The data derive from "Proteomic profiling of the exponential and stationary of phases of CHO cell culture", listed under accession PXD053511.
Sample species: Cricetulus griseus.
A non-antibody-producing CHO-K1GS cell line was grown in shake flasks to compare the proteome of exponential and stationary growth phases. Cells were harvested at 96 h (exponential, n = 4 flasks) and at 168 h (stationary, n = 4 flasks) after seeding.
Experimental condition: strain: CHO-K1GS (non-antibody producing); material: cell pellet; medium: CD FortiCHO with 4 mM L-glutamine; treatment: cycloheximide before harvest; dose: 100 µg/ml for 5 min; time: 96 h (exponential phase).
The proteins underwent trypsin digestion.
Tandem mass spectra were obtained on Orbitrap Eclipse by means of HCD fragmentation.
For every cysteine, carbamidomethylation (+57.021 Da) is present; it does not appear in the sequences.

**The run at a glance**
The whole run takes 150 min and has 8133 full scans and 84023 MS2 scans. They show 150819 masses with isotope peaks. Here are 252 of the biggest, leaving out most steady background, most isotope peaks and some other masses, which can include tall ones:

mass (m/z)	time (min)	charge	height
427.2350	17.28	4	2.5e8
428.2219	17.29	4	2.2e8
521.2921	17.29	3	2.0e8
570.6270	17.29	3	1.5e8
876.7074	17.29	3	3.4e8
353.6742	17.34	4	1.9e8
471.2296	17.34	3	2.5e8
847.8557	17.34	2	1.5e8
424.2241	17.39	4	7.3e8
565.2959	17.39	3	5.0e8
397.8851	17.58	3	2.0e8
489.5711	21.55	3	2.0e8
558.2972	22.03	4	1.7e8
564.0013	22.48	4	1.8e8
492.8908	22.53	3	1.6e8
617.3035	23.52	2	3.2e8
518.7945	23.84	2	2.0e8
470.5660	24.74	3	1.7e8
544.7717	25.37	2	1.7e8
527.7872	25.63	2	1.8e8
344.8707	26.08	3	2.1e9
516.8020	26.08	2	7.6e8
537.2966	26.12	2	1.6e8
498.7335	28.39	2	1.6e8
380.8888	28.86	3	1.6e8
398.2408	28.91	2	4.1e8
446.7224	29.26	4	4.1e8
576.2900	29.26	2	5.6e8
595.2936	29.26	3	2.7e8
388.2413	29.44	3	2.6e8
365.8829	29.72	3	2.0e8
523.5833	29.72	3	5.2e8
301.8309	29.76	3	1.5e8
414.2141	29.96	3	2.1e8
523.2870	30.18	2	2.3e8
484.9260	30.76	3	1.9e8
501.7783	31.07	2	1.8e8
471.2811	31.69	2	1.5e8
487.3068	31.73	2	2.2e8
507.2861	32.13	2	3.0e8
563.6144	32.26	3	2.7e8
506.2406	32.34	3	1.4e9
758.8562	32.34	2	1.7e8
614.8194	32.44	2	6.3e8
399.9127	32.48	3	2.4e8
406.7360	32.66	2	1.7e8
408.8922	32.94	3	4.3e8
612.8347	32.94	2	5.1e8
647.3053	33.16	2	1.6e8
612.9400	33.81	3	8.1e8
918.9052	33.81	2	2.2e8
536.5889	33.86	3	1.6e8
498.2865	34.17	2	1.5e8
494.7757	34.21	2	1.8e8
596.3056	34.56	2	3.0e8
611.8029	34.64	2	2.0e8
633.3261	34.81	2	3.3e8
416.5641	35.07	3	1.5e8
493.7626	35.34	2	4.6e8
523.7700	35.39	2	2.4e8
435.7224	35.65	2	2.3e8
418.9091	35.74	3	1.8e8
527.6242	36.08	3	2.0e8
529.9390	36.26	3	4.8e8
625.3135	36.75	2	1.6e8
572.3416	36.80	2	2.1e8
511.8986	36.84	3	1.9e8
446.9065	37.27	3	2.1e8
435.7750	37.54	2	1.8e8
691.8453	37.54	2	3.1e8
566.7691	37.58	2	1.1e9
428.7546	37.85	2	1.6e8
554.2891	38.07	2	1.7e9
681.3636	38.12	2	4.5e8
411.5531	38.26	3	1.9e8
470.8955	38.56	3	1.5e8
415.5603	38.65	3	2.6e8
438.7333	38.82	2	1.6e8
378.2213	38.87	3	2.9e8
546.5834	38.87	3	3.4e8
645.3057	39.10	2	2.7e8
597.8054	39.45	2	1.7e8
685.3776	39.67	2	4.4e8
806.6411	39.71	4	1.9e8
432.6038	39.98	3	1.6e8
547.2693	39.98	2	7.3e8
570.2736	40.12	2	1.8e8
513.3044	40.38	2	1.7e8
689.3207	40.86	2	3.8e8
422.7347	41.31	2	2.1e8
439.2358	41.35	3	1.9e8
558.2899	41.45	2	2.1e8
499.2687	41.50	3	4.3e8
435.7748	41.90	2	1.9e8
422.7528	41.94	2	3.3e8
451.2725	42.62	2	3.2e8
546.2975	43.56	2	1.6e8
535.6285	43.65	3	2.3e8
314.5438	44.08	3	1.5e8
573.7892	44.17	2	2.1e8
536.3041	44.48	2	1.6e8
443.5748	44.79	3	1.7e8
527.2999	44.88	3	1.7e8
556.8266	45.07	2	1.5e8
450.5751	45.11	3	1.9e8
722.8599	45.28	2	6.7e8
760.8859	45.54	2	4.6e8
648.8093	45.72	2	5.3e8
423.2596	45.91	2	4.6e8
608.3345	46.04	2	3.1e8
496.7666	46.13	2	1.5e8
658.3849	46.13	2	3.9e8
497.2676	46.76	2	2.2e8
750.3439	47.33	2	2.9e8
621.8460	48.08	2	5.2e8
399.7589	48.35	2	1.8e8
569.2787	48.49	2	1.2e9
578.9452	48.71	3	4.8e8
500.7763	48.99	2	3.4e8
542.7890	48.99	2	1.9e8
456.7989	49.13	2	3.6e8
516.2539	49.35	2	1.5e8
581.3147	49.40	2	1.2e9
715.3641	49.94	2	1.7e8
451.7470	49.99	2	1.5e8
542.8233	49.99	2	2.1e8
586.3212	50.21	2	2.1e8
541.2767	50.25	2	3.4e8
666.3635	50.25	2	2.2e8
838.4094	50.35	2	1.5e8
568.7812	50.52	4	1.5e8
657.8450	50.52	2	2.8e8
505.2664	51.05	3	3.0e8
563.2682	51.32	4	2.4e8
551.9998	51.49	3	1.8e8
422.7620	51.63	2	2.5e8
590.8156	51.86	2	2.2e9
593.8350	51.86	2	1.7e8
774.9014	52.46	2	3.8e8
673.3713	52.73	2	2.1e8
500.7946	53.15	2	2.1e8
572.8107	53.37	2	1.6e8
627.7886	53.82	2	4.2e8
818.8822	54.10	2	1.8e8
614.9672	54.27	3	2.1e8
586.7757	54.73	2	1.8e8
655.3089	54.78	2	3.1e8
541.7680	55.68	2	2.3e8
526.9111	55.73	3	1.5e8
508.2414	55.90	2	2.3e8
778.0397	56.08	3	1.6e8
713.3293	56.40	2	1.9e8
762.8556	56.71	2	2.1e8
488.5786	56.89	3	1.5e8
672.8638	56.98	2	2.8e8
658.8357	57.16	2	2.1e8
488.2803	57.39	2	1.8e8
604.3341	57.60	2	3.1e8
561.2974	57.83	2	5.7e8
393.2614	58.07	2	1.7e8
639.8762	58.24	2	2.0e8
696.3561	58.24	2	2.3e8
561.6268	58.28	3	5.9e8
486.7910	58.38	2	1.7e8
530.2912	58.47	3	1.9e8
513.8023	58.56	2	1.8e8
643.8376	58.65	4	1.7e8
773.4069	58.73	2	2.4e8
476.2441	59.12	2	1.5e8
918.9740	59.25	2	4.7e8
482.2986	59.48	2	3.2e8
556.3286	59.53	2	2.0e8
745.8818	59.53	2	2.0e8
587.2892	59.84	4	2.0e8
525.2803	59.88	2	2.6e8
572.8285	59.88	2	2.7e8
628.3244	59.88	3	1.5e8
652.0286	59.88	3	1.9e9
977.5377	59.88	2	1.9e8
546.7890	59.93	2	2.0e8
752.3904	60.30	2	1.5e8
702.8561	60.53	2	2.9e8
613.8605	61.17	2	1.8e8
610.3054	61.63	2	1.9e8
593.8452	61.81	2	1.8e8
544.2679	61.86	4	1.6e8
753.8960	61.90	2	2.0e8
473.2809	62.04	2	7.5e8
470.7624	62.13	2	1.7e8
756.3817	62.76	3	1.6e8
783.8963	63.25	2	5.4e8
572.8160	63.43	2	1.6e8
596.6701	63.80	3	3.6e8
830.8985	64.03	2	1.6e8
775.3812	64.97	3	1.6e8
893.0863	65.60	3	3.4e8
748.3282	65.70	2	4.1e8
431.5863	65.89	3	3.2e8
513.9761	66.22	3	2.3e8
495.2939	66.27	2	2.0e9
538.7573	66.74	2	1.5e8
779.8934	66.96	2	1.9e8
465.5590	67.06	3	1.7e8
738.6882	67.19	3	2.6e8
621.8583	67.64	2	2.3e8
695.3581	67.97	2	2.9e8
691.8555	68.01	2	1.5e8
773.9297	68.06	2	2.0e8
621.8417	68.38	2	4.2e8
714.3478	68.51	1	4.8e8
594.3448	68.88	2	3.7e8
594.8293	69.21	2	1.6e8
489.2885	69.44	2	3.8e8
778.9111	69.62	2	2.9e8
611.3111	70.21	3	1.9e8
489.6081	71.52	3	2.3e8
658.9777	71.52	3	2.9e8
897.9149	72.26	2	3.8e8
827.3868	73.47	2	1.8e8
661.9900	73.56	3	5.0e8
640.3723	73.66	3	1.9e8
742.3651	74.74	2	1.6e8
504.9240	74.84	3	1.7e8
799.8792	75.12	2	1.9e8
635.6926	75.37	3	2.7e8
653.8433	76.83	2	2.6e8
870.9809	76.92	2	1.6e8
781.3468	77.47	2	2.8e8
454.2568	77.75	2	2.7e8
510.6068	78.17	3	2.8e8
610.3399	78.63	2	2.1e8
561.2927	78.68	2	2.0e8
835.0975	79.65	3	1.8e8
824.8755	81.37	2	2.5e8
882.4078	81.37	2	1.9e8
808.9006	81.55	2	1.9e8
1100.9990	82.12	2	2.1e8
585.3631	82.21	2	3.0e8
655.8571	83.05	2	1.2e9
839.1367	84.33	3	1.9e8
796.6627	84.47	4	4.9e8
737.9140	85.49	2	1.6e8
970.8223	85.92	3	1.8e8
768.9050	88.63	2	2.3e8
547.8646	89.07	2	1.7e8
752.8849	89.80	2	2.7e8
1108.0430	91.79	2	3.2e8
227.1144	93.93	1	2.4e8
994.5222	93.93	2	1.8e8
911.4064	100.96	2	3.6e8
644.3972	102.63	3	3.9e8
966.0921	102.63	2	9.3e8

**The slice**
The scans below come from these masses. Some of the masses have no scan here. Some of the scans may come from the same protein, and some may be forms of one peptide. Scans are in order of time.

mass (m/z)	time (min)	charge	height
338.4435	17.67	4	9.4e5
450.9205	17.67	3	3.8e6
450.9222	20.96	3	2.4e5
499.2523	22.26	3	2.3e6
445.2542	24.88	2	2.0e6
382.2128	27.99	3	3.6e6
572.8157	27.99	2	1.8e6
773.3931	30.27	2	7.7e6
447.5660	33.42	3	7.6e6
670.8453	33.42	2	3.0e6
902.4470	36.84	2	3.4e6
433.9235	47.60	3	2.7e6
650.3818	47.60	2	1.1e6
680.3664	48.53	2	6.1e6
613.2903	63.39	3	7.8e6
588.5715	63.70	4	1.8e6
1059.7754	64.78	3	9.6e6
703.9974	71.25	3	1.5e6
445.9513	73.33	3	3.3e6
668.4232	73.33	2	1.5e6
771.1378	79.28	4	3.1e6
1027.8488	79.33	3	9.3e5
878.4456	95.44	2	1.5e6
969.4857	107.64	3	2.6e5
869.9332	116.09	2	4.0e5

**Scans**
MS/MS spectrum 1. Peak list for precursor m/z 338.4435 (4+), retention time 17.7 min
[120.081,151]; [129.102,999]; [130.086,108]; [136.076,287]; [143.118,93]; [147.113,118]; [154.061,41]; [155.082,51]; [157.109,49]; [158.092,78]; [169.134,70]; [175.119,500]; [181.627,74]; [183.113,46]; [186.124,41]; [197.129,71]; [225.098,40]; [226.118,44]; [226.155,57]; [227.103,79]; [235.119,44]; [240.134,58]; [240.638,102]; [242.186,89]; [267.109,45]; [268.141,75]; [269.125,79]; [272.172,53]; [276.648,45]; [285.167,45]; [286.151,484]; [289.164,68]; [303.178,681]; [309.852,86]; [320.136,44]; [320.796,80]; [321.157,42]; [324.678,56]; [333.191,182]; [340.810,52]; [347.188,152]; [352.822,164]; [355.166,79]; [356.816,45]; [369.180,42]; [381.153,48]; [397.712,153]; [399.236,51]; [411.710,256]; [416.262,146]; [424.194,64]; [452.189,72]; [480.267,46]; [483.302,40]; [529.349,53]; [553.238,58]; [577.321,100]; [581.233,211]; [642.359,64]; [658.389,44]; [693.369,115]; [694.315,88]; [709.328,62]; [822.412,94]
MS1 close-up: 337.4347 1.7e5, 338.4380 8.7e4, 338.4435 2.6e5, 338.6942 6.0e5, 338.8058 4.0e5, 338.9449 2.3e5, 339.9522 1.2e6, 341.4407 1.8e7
Candidates: {"LKAENHELLQR": 0.98}
Source protein: General vesicular transport factor p115 (Uso1, A0A9J7F096)
Matched peaks: y1 at 175.119, y2 at 303.178, y3 at 416.262, y4 at 529.349, y5 at 658.389, b2 at 242.186, b6 at 693.369, b6^2 at 347.188, b7 at 822.412, b7^2 at 411.710, y1-H2O at 157.109, y1-NH3 at 158.092, y2-H2O at 285.167, y2-NH3 at 286.151, y3-NH3 at 399.236, int ENH at 381.153, int AENH at 452.189

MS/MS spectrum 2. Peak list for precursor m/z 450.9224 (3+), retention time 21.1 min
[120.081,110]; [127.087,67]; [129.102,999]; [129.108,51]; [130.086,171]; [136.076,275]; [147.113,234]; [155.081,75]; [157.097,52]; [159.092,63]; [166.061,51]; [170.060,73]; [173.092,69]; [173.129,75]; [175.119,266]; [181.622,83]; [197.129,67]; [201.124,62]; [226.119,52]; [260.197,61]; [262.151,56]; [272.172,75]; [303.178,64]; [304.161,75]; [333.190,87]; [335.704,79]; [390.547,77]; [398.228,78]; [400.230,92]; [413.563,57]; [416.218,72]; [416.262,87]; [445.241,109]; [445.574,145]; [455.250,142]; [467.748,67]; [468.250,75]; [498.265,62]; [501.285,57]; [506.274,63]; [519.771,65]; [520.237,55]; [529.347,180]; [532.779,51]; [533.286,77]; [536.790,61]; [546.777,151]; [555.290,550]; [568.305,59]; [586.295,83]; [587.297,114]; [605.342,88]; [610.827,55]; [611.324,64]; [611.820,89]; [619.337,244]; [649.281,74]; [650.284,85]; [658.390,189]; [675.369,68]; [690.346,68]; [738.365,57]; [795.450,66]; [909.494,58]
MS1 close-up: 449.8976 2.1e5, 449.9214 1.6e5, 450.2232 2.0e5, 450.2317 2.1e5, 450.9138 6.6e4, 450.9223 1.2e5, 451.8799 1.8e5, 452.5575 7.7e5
The same neutral mass as scan 1, in a different charge state, but 3 min later. Recurring here: scan 1's y1, y2, y3, y4 and y5.
Candidates: {"LKAENHELLQR": 0.99}
Source protein: General vesicular transport factor p115 (Uso1, A0A9J7F096)
Matched peaks: y1 at 175.119, y2 at 303.178, y3 at 416.262, y4 at 529.347, y5 at 658.390, y6 at 795.450, y6^2 at 398.228, y7 at 909.494, y7^2 at 455.250, y8^2 at 519.771, y9^2 at 555.290, y10^2 at 619.337, b8^2 at 468.250, y9-NH3^2 at 546.777, y10-NH3^2 at 610.827, y10-NH3^2 isotope at 611.324, y10-NH3^2 2nd isotope at 611.820

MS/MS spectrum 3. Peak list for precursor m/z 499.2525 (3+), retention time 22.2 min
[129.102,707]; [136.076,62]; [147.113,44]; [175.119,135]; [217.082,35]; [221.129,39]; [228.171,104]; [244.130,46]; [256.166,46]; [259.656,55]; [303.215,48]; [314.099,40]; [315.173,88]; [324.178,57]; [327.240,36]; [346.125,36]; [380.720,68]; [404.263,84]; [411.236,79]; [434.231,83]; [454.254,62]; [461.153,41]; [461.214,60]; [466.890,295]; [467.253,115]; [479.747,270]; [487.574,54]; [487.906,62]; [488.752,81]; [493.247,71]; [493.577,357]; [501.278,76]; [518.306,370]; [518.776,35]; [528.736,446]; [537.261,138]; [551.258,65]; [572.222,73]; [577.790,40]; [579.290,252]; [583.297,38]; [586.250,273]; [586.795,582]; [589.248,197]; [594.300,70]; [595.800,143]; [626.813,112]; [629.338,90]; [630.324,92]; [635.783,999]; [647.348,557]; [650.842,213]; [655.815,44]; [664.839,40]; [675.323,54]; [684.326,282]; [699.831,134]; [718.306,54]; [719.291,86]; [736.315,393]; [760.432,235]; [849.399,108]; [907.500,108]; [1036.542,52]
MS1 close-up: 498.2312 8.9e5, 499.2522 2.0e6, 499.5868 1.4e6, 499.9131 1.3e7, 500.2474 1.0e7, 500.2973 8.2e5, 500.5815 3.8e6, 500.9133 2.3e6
Candidates: {"KDSEEFLENTKR": 0.99}
Source protein: ESF1 homolog isoform X3 (Esf1, A0A9J7JV48)
Matched peaks: y1 at 175.119, y2 at 303.215, y3 at 404.263, y4 at 518.306, y4^2 at 259.656, y5 at 647.348, y5^2 at 324.178, y6 at 760.432, y6^2 at 380.720, y7 at 907.500, y7^2 at 454.254, y8 at 1036.542, y8^2 at 518.776, y9^2 at 583.297, y10^2 at 626.813, y11^2 at 684.326, b2 at 244.130, b5 at 589.248, b6 at 736.315, b7 at 849.399, y4-NH3 at 501.278, y5-H2O at 629.338, y5-NH3 at 630.324, y5-H2O^2 at 315.173, y11-H2O^2 at 675.323, b5-NH3 at 572.222, b6-H2O at 718.306, b6-NH3 at 719.291, p-H2O^3 at 493.247, p-NH3^3 at 493.577, int SE at 217.082, int SEE at 346.125, int DSEE at 461.153

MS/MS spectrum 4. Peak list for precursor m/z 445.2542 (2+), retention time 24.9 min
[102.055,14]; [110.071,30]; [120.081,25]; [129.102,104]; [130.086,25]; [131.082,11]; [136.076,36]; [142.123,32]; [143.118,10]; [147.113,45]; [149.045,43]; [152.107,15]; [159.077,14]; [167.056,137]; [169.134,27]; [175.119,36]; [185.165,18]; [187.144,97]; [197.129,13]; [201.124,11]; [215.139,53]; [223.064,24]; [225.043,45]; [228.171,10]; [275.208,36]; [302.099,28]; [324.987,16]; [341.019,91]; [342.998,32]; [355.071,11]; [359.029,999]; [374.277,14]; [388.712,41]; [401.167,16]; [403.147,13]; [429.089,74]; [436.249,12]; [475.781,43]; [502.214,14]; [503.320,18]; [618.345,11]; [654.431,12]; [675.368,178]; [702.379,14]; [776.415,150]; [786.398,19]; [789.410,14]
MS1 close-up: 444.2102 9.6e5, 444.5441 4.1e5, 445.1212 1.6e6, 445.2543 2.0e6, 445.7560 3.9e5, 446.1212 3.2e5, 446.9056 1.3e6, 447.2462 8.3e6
Candidates: {"KEEEVKK": 0.85}
Source protein: General vesicular transport factor p115 (Uso1, A0A9J7F096)
Matched peaks: y1 at 147.113, y2 at 275.208, y3 at 374.277, y4 at 503.320, y1-H2O at 129.102, y1-NH3 at 130.086, p-H2O^2 at 436.249, imm. E at 102.055

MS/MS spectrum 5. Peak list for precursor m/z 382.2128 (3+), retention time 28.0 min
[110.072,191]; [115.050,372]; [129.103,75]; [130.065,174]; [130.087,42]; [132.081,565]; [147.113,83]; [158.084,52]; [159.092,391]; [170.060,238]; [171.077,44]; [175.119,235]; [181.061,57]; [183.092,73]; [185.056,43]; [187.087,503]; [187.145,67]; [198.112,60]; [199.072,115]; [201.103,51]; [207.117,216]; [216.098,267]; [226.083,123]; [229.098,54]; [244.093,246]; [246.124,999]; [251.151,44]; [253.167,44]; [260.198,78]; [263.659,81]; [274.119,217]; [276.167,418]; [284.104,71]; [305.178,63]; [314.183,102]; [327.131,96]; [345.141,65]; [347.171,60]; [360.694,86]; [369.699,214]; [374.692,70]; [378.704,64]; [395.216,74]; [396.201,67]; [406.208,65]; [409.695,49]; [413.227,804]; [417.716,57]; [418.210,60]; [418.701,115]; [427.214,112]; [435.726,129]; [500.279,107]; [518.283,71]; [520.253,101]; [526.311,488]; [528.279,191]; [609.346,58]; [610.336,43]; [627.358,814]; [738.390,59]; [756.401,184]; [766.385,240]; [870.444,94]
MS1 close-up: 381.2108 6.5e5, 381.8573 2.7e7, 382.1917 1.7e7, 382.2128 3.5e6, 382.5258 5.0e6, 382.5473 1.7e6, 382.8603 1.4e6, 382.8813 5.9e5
Candidates: {"LREEVEELK": 0.99}
Source protein: General vesicular transport factor p115 (Uso1, A0A9J7F096)
Matched peaks: y1 at 147.113, y2 at 260.198, y4 at 518.283, b4 at 528.279, y1-H2O at 129.103, y1-NH3 at 130.087, b2-NH3 at 253.167
Looks chimeric with: SWNETLHTR/3 at m/z 381.86, with y1 at 175.119, b2 at 274.119, y2 at 276.167, y3 at 413.227, y4 at 526.311, y5 at 627.358, y6 at 756.401, y7 at 870.444

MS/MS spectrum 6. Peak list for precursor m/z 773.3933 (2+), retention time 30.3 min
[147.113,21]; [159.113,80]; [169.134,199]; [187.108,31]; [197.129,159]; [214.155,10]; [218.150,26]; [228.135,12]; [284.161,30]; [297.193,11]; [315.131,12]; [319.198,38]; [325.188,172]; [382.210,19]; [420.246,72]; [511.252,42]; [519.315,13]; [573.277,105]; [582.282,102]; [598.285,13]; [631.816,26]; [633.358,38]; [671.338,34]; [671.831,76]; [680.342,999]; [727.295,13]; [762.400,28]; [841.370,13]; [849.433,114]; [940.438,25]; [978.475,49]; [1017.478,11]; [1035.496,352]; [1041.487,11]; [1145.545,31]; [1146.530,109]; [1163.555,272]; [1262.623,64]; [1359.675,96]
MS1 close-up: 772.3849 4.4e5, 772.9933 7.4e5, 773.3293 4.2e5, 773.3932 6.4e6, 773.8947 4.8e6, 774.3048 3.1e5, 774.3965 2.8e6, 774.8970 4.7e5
Candidates: {"SVPVQGESENVTTAK": 0.99}
Source protein: General vesicular transport factor p115 (Uso1, A0A9J7F096)
Matched peaks: y1 at 147.113, y2 at 218.150, y3 at 319.198, y4 at 420.246, y5 at 519.315, y6 at 633.358, y7 at 762.400, y8 at 849.433, y9 at 978.475, y10 at 1035.496, y11 at 1163.555, y11^2 at 582.282, y12 at 1262.623, y12^2 at 631.816, y13 at 1359.675, y13^2 at 680.342, b2 at 187.108, b3 at 284.161, y10-H2O at 1017.478, y11-H2O at 1145.545, y11-NH3 at 1146.530, y11-H2O^2 at 573.277, y13-H2O^2 at 671.338, y13-NH3^2 at 671.831, a2 at 159.113, int VP-CO at 169.134, int VP at 197.129, int VQ at 228.135, int QGE at 315.131, int PVQ at 325.188, int PVQG at 382.210, int PVQGE at 511.252, int PVQGES at 598.285

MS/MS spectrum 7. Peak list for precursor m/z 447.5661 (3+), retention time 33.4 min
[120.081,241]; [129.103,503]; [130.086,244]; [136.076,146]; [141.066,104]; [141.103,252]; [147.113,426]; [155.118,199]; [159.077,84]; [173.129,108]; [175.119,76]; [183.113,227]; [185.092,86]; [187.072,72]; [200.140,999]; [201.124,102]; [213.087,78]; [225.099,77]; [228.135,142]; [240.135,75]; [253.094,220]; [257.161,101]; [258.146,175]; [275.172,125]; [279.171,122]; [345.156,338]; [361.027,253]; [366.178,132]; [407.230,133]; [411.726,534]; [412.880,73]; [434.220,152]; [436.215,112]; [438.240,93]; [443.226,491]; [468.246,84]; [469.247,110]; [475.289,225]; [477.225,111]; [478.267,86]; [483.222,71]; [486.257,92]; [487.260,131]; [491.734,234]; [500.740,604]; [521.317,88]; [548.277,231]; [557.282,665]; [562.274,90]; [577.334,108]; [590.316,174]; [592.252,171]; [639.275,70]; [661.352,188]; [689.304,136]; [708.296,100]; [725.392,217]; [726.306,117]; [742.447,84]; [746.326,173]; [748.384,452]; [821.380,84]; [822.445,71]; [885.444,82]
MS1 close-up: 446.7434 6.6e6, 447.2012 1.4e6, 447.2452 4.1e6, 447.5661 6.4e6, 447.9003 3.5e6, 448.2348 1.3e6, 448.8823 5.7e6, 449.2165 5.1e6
Candidates: {"NIIDHSADSLQK": 0.99}
Source protein: ESF1 homolog isoform X3 (Esf1, A0A9J7JV48)
Matched peaks: y1 at 147.113, y2 at 275.172, y4 at 475.289, y5 at 590.316, y6 at 661.352, y7 at 748.384, y8 at 885.444, y8^2 at 443.226, y9^2 at 500.740, y10^2 at 557.282, b2 at 228.135, b9^2 at 477.225, y1-H2O at 129.103, y1-NH3 at 130.086, y2-H2O at 257.161, y2-NH3 at 258.146, y8-H2O^2 at 434.220, y9-H2O^2 at 491.734, y10-H2O^2 at 548.277, b4-H2O at 438.240, a2 at 200.140, int SA-H2O at 141.066, int SA at 159.077, int SL-CO at 173.129, int SL-H2O at 183.113, int AD at 187.072, int SL at 201.124, int HS at 225.099, int DH at 253.094, int IDH at 366.178

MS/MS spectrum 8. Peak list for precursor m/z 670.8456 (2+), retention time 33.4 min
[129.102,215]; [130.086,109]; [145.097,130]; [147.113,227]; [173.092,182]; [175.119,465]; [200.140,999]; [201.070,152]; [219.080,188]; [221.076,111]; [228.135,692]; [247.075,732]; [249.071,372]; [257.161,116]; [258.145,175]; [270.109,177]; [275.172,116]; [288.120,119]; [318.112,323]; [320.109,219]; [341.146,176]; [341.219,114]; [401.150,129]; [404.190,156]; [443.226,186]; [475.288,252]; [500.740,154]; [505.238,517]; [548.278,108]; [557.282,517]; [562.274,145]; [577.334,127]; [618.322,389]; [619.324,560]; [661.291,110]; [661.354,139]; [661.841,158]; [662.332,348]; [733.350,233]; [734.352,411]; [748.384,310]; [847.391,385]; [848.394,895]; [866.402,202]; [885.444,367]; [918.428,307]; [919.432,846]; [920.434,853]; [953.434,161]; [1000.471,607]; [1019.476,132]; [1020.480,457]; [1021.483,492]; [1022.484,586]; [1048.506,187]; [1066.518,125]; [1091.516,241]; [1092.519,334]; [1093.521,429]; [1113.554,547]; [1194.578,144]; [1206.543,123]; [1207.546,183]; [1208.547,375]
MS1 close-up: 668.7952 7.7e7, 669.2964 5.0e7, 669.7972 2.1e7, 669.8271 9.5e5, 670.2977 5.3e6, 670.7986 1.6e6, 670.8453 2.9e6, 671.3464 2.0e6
Same neutral mass as scan 7, in a different charge state and at about the same time. Recurring here: scan 7's y2, y4, y6, y7, y8, y8^2, y9^2 and y10^2.
Candidates: {"NIIDHSADSLQK": 0.99}
Source protein: ESF1 homolog isoform X3 (Esf1, A0A9J7JV48)
Matched peaks: y1 at 147.113, y2 at 275.172, y4 at 475.288, y6 at 661.354, y7 at 748.384, y8 at 885.444, y8^2 at 443.226, y9 at 1000.471, y9^2 at 500.740, y10 at 1113.554, y10^2 at 557.282, b2 at 228.135, b3 at 341.219, b8 at 866.402, b9 at 953.434, b10 at 1066.518, b11 at 1194.578, y1-H2O at 129.102, y1-NH3 at 130.086, y2-H2O at 257.161, y2-NH3 at 258.145, y10-H2O^2 at 548.278, b7-NH3 at 734.352, b8-H2O at 848.394, b10-H2O at 1048.506, a2 at 200.140, p-H2O^2 at 661.841, p-NH3^2 at 662.332

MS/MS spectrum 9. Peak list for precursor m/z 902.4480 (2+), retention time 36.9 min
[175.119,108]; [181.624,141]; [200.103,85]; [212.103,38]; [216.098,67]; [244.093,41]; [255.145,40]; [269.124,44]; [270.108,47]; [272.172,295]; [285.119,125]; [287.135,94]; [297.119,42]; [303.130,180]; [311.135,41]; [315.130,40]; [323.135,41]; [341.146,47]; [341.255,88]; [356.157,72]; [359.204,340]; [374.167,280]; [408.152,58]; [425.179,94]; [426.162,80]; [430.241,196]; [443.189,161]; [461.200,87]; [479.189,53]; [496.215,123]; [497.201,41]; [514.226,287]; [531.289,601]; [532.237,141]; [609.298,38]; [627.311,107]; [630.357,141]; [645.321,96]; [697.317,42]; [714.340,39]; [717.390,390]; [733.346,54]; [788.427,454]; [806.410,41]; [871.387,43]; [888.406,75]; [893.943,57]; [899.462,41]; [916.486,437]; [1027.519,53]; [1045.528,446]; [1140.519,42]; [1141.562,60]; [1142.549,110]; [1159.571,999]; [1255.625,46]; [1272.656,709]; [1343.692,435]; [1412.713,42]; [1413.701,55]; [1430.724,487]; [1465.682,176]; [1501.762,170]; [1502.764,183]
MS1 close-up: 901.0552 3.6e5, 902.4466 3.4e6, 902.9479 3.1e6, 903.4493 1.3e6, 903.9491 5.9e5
Candidates: {"SSQASALNEQASVTASPR": 0.99}
Source protein: General vesicular transport factor p115 (Uso1, A0A9J7F096)
Matched peaks: y1 at 175.119, y2 at 272.172, y3 at 359.204, y4 at 430.241, y5 at 531.289, y6 at 630.357, y7 at 717.390, y8 at 788.427, y9 at 916.486, y10 at 1045.528, y11 at 1159.571, y12 at 1272.656, y13 at 1343.692, y14 at 1430.724, y15 at 1501.762, b3 at 303.130, b4 at 374.167, b5 at 461.200, b6 at 532.237, b7 at 645.321, b9 at 888.406, y2-NH3 at 255.145, y9-NH3 at 899.462, y10-H2O at 1027.519, y11-H2O at 1141.562, y11-NH3 at 1142.549, y12-NH3 at 1255.625, y14-H2O at 1412.713, y14-NH3 at 1413.701, y16-H2O^2 at 806.410, b3-H2O at 285.119, b4-H2O at 356.157, b5-H2O at 443.189, b6-H2O at 514.226, b7-H2O at 627.311, b9-NH3 at 871.387, int QA at 200.103, int SQ at 216.098, int NE at 244.093, int SQA-H2O at 269.124, int SQA at 287.135, y15 isotope at 1502.764

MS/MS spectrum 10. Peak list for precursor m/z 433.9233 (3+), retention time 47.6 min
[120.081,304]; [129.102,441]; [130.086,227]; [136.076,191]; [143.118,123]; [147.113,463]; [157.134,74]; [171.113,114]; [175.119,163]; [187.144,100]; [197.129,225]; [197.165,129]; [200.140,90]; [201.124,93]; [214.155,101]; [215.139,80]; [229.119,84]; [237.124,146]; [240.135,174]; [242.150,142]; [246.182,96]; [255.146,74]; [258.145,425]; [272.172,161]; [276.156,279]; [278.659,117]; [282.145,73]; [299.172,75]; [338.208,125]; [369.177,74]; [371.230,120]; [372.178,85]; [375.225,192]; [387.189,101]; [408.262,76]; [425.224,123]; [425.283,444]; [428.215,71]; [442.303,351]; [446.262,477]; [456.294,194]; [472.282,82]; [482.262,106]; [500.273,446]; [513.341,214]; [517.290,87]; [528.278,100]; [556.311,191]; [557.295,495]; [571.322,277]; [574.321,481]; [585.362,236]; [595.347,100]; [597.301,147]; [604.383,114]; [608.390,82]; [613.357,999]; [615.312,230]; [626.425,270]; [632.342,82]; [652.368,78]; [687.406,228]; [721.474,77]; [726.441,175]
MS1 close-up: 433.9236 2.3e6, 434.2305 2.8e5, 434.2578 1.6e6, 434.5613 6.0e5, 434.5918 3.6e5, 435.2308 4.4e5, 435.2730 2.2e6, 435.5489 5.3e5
Candidates: {"KEELLIQAVEK": 0.99}
Source protein: ESF1 homolog isoform X3 (Esf1, A0A9J7JV48)
Matched peaks: y1 at 147.113, y2 at 276.156, y3 at 375.225, y4 at 446.262, y5 at 574.321, y6 at 687.406, b2 at 258.145, b3 at 387.189, b4 at 500.273, b5 at 613.357, b6 at 726.441, y1-H2O at 129.102, y1-NH3 at 130.086, y5-H2O at 556.311, y5-NH3 at 557.295, y5-H2O^2 at 278.659, b2-H2O at 240.135, b3-H2O at 369.177, b4-H2O at 482.262, b5-H2O at 595.347, a5 at 585.362, int AV-CO at 143.118, int AV at 171.113, int VE-CO at 201.124, int IQ-CO at 214.155, int VE at 229.119, int IQ at 242.150, int QAV at 299.172, int EEL at 372.178, int QAVE at 428.215

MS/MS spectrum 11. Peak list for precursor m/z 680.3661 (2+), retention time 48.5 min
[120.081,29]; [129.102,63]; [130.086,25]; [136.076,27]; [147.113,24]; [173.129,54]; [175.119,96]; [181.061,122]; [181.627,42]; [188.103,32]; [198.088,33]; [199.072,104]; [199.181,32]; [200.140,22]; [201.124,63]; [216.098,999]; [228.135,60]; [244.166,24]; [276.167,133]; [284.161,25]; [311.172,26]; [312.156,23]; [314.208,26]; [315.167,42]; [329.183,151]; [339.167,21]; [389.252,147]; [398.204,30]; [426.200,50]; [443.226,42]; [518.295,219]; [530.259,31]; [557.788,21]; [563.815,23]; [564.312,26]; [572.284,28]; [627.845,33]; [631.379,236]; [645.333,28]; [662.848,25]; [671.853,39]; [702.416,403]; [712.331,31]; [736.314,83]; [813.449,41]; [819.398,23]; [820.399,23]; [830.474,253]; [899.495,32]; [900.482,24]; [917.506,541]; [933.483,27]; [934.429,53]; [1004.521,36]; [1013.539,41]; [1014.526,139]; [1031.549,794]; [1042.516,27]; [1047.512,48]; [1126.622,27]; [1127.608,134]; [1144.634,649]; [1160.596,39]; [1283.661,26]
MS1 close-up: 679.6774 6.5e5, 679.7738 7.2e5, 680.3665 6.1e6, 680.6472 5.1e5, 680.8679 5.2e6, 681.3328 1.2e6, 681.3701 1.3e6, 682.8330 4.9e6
Candidates: {"SQLNSQALEITR": 0.99}
Source protein: General vesicular transport factor p115 (Uso1, A0A9J7F096)
Matched peaks: y1 at 175.119, y2 at 276.167, y3 at 389.252, y4 at 518.295, y5 at 631.379, y6 at 702.416, y7 at 830.474, y8 at 917.506, y9 at 1031.549, y10 at 1144.634, b2 at 216.098, b3 at 329.183, b4 at 443.226, b5 at 530.259, y7-NH3 at 813.449, y8-H2O at 899.495, y8-NH3 at 900.482, y9-H2O at 1013.539, y9-NH3 at 1014.526, y10-H2O at 1126.622, y10-NH3 at 1127.608, y10-H2O^2 at 563.815, y10-NH3^2 at 564.312, y11-H2O^2 at 627.845, b2-H2O at 198.088, b2-NH3 at 199.072, b3-H2O at 311.172, b3-NH3 at 312.156, b4-NH3 at 426.200, b7-NH3 at 712.331, a2 at 188.103, p-NH3^2 at 671.853, int LN-CO at 200.140, int LN at 228.135, int LNS at 315.167

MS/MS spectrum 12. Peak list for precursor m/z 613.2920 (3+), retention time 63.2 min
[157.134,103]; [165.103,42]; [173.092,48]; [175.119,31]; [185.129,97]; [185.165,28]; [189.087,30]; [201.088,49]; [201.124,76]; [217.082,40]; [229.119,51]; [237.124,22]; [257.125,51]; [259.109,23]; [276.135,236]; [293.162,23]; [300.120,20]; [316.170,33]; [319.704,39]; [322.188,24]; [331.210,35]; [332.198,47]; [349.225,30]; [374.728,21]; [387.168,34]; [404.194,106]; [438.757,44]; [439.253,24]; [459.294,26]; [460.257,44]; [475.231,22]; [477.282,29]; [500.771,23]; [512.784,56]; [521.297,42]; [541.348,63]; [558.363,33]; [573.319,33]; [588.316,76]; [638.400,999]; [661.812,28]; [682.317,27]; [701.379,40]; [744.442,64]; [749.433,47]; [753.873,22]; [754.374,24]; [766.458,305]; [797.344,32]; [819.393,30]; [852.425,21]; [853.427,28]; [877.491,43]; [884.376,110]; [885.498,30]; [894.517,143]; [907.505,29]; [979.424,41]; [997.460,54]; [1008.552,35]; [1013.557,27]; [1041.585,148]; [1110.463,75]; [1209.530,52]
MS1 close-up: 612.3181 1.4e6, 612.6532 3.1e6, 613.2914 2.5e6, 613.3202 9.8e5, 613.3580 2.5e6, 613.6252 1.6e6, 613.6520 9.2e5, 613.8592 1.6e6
Candidates: {"AEMALLVMDEEEDSKK": 0.90}
Source protein: ESF1 homolog isoform X3 (Esf1, A0A9J7JV48)
Matched peaks: y8 at 979.424, y9 at 1110.463, y10 at 1209.530, y11^2 at 661.812, y13^2 at 753.873, y14^2 at 819.393, b2 at 201.088, a2 at 173.092, y13^2 isotope at 754.374
Looks chimeric with: AIFQQPPLGVR/2 at m/z 613.36, with y1 at 175.119, b2 at 185.129, y3 at 331.210, b3 at 332.198, b4 at 460.257, y5 at 541.348, b5 at 588.316, y6 at 638.400, y7 at 766.458, y8 at 894.517, y9 at 1041.585

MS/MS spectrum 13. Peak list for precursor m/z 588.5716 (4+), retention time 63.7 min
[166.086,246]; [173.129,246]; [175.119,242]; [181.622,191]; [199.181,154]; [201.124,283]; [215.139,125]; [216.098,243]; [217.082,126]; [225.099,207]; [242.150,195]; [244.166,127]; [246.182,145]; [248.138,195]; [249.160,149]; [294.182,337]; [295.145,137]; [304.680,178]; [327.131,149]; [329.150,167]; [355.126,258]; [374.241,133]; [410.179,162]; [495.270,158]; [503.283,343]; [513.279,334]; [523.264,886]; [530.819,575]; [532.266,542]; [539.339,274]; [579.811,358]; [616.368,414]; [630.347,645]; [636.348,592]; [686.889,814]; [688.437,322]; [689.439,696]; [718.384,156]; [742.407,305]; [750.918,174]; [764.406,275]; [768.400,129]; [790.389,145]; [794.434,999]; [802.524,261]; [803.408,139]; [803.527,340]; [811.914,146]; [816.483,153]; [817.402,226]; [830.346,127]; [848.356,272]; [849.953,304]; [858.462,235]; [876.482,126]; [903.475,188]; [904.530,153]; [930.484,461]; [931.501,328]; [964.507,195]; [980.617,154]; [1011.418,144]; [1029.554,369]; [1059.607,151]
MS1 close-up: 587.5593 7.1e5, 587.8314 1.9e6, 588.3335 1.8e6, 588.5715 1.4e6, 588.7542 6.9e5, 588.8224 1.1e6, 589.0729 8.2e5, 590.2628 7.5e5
Candidates: {"SHQGLLQSQLAEKDSLIENLK": 0.99}
Source protein: General vesicular transport factor p115 (Uso1, A0A9J7F096)
Matched peaks: y3 at 374.241, y4 at 503.283, y5 at 616.368, y7 at 816.483, y9 at 1059.607, y11^2 at 630.347, y12^2 at 686.889, y13^2 at 750.918, y14^2 at 794.434, y15^2 at 858.462, b2 at 225.099, b4 at 410.179, b5 at 523.264, b6 at 636.348, b7 at 764.406, b14^2 at 768.400, b15^2 at 811.914, y13-NH3^2 at 742.407, y15-NH3^2 at 849.953, a5 at 495.270, int SL-CO at 173.129, int SL at 201.124, int QS at 216.098, int LQ at 242.150
Looks chimeric with: DRPFFPGLVK/2 at m/z 588.33, with y2 at 246.182, b7 at 817.402, y8 at 904.530, b8 at 930.484, b9 at 1029.554

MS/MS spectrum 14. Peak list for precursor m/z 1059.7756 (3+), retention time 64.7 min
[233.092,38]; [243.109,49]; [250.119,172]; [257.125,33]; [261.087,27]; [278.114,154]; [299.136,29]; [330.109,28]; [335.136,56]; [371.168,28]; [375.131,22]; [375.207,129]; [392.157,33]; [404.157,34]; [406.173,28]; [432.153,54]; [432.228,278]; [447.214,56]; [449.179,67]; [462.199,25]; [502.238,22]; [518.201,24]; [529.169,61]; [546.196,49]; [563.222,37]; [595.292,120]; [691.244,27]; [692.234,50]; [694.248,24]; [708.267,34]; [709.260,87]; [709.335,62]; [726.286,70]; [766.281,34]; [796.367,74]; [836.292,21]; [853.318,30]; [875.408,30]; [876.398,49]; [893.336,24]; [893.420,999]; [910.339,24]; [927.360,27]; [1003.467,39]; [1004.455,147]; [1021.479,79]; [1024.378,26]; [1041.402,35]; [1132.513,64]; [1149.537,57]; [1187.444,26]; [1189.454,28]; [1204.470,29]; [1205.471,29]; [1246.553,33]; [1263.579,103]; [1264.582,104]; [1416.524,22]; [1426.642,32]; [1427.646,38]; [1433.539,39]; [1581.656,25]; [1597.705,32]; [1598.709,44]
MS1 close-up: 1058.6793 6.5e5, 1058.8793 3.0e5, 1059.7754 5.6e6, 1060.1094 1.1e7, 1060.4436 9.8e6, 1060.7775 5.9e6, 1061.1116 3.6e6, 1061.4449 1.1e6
Candidates: unassigned

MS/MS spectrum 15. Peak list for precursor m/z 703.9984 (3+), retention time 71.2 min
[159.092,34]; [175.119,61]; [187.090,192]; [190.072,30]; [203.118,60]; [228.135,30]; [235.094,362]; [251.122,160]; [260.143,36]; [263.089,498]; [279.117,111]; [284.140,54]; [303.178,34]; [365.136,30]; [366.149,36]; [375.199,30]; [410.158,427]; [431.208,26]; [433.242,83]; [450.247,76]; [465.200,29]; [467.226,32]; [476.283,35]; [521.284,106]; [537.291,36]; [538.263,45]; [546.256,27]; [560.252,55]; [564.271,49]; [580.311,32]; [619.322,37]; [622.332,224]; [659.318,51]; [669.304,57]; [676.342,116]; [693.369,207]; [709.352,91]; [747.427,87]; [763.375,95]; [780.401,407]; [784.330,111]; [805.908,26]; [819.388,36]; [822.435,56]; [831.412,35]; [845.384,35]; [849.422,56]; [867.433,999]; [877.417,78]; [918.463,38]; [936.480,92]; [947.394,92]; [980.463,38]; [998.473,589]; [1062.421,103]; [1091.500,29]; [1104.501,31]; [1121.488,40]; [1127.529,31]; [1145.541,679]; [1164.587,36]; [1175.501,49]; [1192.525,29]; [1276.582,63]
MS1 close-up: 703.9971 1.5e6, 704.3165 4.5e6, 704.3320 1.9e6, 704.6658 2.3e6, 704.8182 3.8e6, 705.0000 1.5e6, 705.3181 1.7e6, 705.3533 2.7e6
Candidates: {"MKPWFEVADENSGWSAQK": 0.90}
Source protein: General vesicular transport factor p115 (Uso1, A0A9J7F096)
Matched peaks: y4 at 433.242, y5 at 619.322, y6 at 676.342, y7 at 763.375, y8 at 877.417, y10 at 1121.488, y11 at 1192.525, b2 at 260.143, b6 at 819.388, b7 at 918.463, y6-NH3 at 659.318, y11-NH3 at 1175.501, imm. W at 159.092
Looks chimeric with: MMFMSSATAFQR/2 at m/z 704.32, with y1 at 175.119, b2 at 263.089, y2 at 303.178, b3 at 410.158, y3 at 450.247, y4 at 521.284, y5 at 622.332, y6 at 693.369, y7 at 780.401, y8 at 867.433, y9 at 998.473, y10 at 1145.541, y11 at 1276.582

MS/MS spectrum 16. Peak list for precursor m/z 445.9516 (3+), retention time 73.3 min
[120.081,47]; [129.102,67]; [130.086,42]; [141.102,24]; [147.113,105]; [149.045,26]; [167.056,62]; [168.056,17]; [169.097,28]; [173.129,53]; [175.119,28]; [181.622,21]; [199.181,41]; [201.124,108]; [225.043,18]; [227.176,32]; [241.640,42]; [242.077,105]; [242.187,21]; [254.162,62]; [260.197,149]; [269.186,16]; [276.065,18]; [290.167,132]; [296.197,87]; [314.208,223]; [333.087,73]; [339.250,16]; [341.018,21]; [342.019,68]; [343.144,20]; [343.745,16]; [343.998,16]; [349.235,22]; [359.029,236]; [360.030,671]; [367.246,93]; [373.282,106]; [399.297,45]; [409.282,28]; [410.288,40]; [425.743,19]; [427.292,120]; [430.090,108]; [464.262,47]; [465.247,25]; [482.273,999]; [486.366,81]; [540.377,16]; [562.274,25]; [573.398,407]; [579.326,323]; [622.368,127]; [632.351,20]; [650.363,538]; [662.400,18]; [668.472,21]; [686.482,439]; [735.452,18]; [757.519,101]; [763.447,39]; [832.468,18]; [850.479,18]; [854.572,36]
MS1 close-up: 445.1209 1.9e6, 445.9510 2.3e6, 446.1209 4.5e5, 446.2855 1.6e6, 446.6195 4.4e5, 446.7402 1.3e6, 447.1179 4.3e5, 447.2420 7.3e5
Candidates: {"RPIDPALSLLIK": 0.99}
Source protein: ESF1 homolog isoform X3 (Esf1, A0A9J7JV48)
Matched peaks: y1 at 147.113, y2 at 260.197, y3 at 373.282, y4 at 486.366, y5 at 573.398, y6 at 686.482, y6^2 at 343.745, y7 at 757.519, y8 at 854.572, b2 at 254.162, b3 at 367.246, b4 at 482.273, b4^2 at 241.640, b5 at 579.326, b5^2 at 290.167, b6 at 650.363, b7 at 763.447, b8 at 850.479, b8^2 at 425.743, y1-H2O at 129.102, y1-NH3 at 130.086, y2-H2O at 242.187, y6-H2O at 668.472, b3-H2O at 349.235, b3-H2O^2 at 175.119, b4-H2O at 464.262, b4-NH3 at 465.247, b6-H2O at 632.351, b8-H2O at 832.468, a3 at 339.250, a6 at 622.368, a7 at 735.452, int PA-CO at 141.102, int PA at 169.097, int LS-CO at 173.129, int LL-CO at 199.181, int LS at 201.124, int LL at 227.176, int LSL-H2O at 296.197, int LSL at 314.208, int LSLL at 427.292

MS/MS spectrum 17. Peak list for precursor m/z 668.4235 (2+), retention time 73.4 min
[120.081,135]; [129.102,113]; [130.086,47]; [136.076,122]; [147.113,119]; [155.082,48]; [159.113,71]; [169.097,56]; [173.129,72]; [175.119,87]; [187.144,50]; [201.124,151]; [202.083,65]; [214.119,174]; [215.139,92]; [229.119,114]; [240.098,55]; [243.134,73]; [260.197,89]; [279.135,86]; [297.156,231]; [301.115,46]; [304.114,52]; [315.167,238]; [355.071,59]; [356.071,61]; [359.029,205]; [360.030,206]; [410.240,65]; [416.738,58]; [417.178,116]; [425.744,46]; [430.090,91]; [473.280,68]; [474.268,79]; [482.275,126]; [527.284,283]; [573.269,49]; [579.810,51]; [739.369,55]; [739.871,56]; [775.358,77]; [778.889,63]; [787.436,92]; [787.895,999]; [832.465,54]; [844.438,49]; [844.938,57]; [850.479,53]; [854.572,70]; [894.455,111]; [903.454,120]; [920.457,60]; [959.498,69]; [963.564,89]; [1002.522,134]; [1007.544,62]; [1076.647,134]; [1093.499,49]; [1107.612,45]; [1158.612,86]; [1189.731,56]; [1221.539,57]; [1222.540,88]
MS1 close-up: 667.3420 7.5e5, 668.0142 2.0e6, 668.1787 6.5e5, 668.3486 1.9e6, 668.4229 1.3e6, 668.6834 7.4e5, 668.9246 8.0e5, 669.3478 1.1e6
The same neutral mass as scan 16, at another charge and at about the same time. Recurring here: that scan's b4, b8, b8^2, y1, y2 and y8.
Candidates: {"RPIDPALSLLIK": 0.90}
Source protein: ESF1 homolog isoform X3 (Esf1, A0A9J7JV48)
Matched peaks: y1 at 147.113, y2 at 260.197, y8 at 854.572, b4 at 482.275, b8 at 850.479, b8^2 at 425.744, b9 at 963.564, b10 at 1076.647, b11 at 1189.731, y1-H2O at 129.102, y1-NH3 at 130.086, b8-H2O at 832.465, b8-H2O^2 at 416.738, b9-H2O^2 at 473.280
Looks chimeric with: VNTIPGFDGVVKDADEAVR/3 at m/z 668.01, with y1 at 175.119, b2 at 214.119, b3 at 315.167, y4 at 474.268, y7 at 775.358, y8 at 903.454, y9 at 1002.522, y11 at 1158.612

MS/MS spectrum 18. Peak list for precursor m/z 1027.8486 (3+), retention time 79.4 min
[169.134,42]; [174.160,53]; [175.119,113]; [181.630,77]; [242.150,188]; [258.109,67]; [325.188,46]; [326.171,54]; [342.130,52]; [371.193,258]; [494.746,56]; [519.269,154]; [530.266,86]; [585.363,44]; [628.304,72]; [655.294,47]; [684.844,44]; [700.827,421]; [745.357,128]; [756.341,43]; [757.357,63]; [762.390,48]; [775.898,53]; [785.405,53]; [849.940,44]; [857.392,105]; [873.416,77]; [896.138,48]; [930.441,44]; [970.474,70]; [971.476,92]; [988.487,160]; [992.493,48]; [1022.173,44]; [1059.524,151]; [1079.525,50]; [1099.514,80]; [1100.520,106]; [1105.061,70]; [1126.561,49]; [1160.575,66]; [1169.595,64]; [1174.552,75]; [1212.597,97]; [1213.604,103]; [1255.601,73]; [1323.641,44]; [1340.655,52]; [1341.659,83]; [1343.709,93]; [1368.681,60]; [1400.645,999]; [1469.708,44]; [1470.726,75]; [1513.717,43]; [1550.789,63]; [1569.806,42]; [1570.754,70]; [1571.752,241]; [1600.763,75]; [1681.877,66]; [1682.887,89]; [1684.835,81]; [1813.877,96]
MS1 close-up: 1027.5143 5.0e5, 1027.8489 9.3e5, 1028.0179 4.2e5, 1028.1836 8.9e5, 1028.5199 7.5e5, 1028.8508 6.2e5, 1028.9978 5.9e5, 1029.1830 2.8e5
Candidates: {"MKEEQVQGPVELLSIPEDAPEKDWASR": 0.99}
Source protein: ESF1 homolog isoform X3 (Esf1, A0A9J7JV48)
Matched peaks: y1 at 175.119, y4 at 519.269, y6 at 762.390, y8 at 988.487, y8^2 at 494.746, y9 at 1059.524, y9^2 at 530.266, y10 at 1174.552, y12 at 1400.645, y12^2 at 700.827, y14 at 1600.763, y20^2 at 1105.061, b6 at 745.357, b7 at 873.416, b8 at 930.441, b10 at 1126.561, b11 at 1255.601, b11^2 at 628.304, b12 at 1368.681, b12^2 at 684.844, b15 at 1681.877, b21^2 at 1160.575, y8-H2O at 970.474, b14-H2O at 1550.789, b14-H2O^2 at 775.898, p-NH3^3 at 1022.173, int EQ at 258.109, int PVE at 326.171, int PED at 342.130, b15 isotope at 1682.887

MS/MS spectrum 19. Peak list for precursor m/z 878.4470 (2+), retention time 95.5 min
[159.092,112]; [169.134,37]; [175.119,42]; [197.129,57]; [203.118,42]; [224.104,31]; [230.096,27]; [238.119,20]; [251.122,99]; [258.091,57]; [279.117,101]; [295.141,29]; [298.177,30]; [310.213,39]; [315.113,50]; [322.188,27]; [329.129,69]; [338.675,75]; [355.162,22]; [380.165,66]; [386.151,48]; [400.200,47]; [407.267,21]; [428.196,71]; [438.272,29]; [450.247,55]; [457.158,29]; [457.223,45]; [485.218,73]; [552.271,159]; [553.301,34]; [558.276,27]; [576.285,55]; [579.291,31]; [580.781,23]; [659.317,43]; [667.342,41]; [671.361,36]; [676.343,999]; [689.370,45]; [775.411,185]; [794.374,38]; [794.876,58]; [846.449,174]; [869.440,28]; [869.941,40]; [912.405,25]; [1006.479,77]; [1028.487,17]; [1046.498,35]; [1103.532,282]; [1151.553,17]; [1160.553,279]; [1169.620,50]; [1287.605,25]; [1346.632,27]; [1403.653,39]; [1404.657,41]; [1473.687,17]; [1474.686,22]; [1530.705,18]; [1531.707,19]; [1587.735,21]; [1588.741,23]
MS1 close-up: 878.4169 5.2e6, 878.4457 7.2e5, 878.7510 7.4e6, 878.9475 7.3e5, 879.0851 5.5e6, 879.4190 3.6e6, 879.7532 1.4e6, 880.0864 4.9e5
Candidates: {"QTEDLGSQFTEIFIK": 0.60}
Source protein: General vesicular transport factor p115 (Uso1, A0A9J7F096), if the peptide is right
Matched peaks: y3 at 407.267, y10 at 1169.620, b4-NH3 at 457.158, p-H2O^2 at 869.440, p-NH3^2 at 869.941

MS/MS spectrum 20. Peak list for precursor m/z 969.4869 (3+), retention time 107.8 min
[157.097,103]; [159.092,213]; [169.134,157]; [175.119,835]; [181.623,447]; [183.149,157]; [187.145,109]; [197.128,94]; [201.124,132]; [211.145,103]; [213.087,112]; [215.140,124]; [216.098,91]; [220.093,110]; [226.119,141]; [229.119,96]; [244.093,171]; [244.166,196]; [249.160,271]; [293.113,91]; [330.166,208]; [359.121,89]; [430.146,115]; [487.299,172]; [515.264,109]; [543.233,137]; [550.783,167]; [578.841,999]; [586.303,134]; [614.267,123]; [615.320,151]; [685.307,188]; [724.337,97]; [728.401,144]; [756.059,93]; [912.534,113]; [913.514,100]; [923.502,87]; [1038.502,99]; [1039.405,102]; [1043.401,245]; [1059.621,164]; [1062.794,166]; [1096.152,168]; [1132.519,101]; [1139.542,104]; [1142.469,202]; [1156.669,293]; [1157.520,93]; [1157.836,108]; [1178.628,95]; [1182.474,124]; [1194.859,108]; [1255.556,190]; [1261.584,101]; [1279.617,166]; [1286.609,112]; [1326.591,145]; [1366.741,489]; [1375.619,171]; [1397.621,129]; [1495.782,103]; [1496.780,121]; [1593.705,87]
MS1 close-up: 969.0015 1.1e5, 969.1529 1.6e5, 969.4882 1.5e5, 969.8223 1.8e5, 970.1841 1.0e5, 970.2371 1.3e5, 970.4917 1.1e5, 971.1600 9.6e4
Candidates: no confident match
Seems to contain ions of: TIDIEPDIEALLSQQPR/2 at m/z 969.52, with y1 at 175.119, b2 at 215.140, b3 at 330.166, y5 at 615.320, y6 at 728.401, y12 at 1366.741, y13 at 1495.782

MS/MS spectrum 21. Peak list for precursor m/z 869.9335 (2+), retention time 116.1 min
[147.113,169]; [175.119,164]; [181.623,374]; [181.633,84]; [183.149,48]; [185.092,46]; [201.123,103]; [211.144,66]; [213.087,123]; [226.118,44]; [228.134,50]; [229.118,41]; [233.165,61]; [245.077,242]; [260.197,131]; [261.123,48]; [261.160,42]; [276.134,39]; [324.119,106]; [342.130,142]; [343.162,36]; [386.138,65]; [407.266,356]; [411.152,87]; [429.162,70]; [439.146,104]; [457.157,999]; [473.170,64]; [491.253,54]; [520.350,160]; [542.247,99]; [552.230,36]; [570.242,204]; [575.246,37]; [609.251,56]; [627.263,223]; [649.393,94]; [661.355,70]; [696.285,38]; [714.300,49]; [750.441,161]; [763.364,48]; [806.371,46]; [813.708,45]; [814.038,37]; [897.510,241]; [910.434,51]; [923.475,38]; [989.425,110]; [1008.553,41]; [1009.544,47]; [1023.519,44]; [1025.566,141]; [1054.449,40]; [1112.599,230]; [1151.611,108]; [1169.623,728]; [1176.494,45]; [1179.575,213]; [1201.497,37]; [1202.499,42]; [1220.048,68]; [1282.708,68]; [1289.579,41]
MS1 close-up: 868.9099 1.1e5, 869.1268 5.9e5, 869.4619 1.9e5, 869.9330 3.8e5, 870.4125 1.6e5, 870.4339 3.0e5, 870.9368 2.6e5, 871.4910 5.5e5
Candidates: {"(-17.03)-QTEDLGSQFTEIFIK": 0.99}
Source protein: General vesicular transport factor p115 (Uso1, A0A9J7F096)
Matched peaks: y1 at 147.113, y2 at 260.197, y3 at 407.266, y4 at 520.350, y5 at 649.393, y6 at 750.441, y7 at 897.510, y8 at 1025.566, y9 at 1112.599, y10 at 1169.623, y11 at 1282.708, b2 at 213.087, b3 at 342.130, b4 at 457.157, b5 at 570.242, b6 at 627.263, b7 at 714.300, b9 at 989.425, y10-H2O at 1151.611, b3-H2O at 324.119, b4-H2O at 439.146, b5-H2O at 552.230, b6-H2O at 609.251, b7-H2O at 696.285, b11-H2O at 1201.497, a2 at 185.092, a4 at 429.162, a5 at 542.247, int DL-CO at 201.123, int DL at 229.118, int IF-CO at 233.165, int ED at 245.077, int IF at 261.160, int QF at 276.134, int FTEI at 491.253, b11-H2O isotope at 1202.499

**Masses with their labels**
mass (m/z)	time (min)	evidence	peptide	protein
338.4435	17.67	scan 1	LKAENHELLQR	Uso1
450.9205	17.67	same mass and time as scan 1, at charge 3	LKAENHELLQR	Uso1
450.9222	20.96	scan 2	LKAENHELLQR	Uso1
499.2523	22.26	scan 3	KDSEEFLENTKR	Esf1
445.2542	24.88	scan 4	KEEEVKK	Uso1
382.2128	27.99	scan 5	LREEVEELK	Uso1
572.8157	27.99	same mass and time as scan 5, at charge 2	LREEVEELK	Uso1
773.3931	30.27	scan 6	SVPVQGESENVTTAK	Uso1
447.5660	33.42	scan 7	NIIDHSADSLQK	Esf1
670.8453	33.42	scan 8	NIIDHSADSLQK	Esf1
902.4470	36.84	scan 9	SSQASALNEQASVTASPR	Uso1
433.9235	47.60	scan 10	KEELLIQAVEK	Esf1
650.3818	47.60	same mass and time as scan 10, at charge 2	KEELLIQAVEK	Esf1
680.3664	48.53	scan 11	SQLNSQALEITR	Uso1
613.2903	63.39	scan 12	AEMALLVMDEEEDSKK	Esf1
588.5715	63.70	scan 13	SHQGLLQSQLAEKDSLIENLK	Uso1
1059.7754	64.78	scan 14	unknown	-
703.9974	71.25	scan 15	MKPWFEVADENSGWSAQK	Uso1
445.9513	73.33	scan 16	RPIDPALSLLIK	Esf1
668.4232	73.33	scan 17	RPIDPALSLLIK	Esf1
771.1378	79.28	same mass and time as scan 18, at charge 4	MKEEQVQGPVELLSIPEDAPEKDWASR	Esf1
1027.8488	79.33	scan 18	MKEEQVQGPVELLSIPEDAPEKDWASR	Esf1
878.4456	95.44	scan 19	QTEDLGSQFTEIFIK (uncertain)	Uso1, if the peptide is right
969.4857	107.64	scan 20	unknown	-
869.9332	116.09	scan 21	(-17.03)-QTEDLGSQFTEIFIK	Uso1

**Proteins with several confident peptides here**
- Scans 1, 2, 4, 5, 6, 9, 11, 13, 15 and 21: 9 peptides of General vesicular transport factor p115 (Uso1, A0A9J7F096). These scans cover residues 105-119, 259-276, 644-650, 742-789, 806-828 and 835-849 of its 966 residues. Scan 19 may belong here too.
- Scans 3, 7, 8, 10, 12, 16, 17 and 18: 6 peptides of ESF1 homolog isoform X3 (Esf1, A0A9J7JV48). These scans cover residues 158-169, 172-183, 378-404, 689-704, 783-793 and 805-816 of its 834 residues.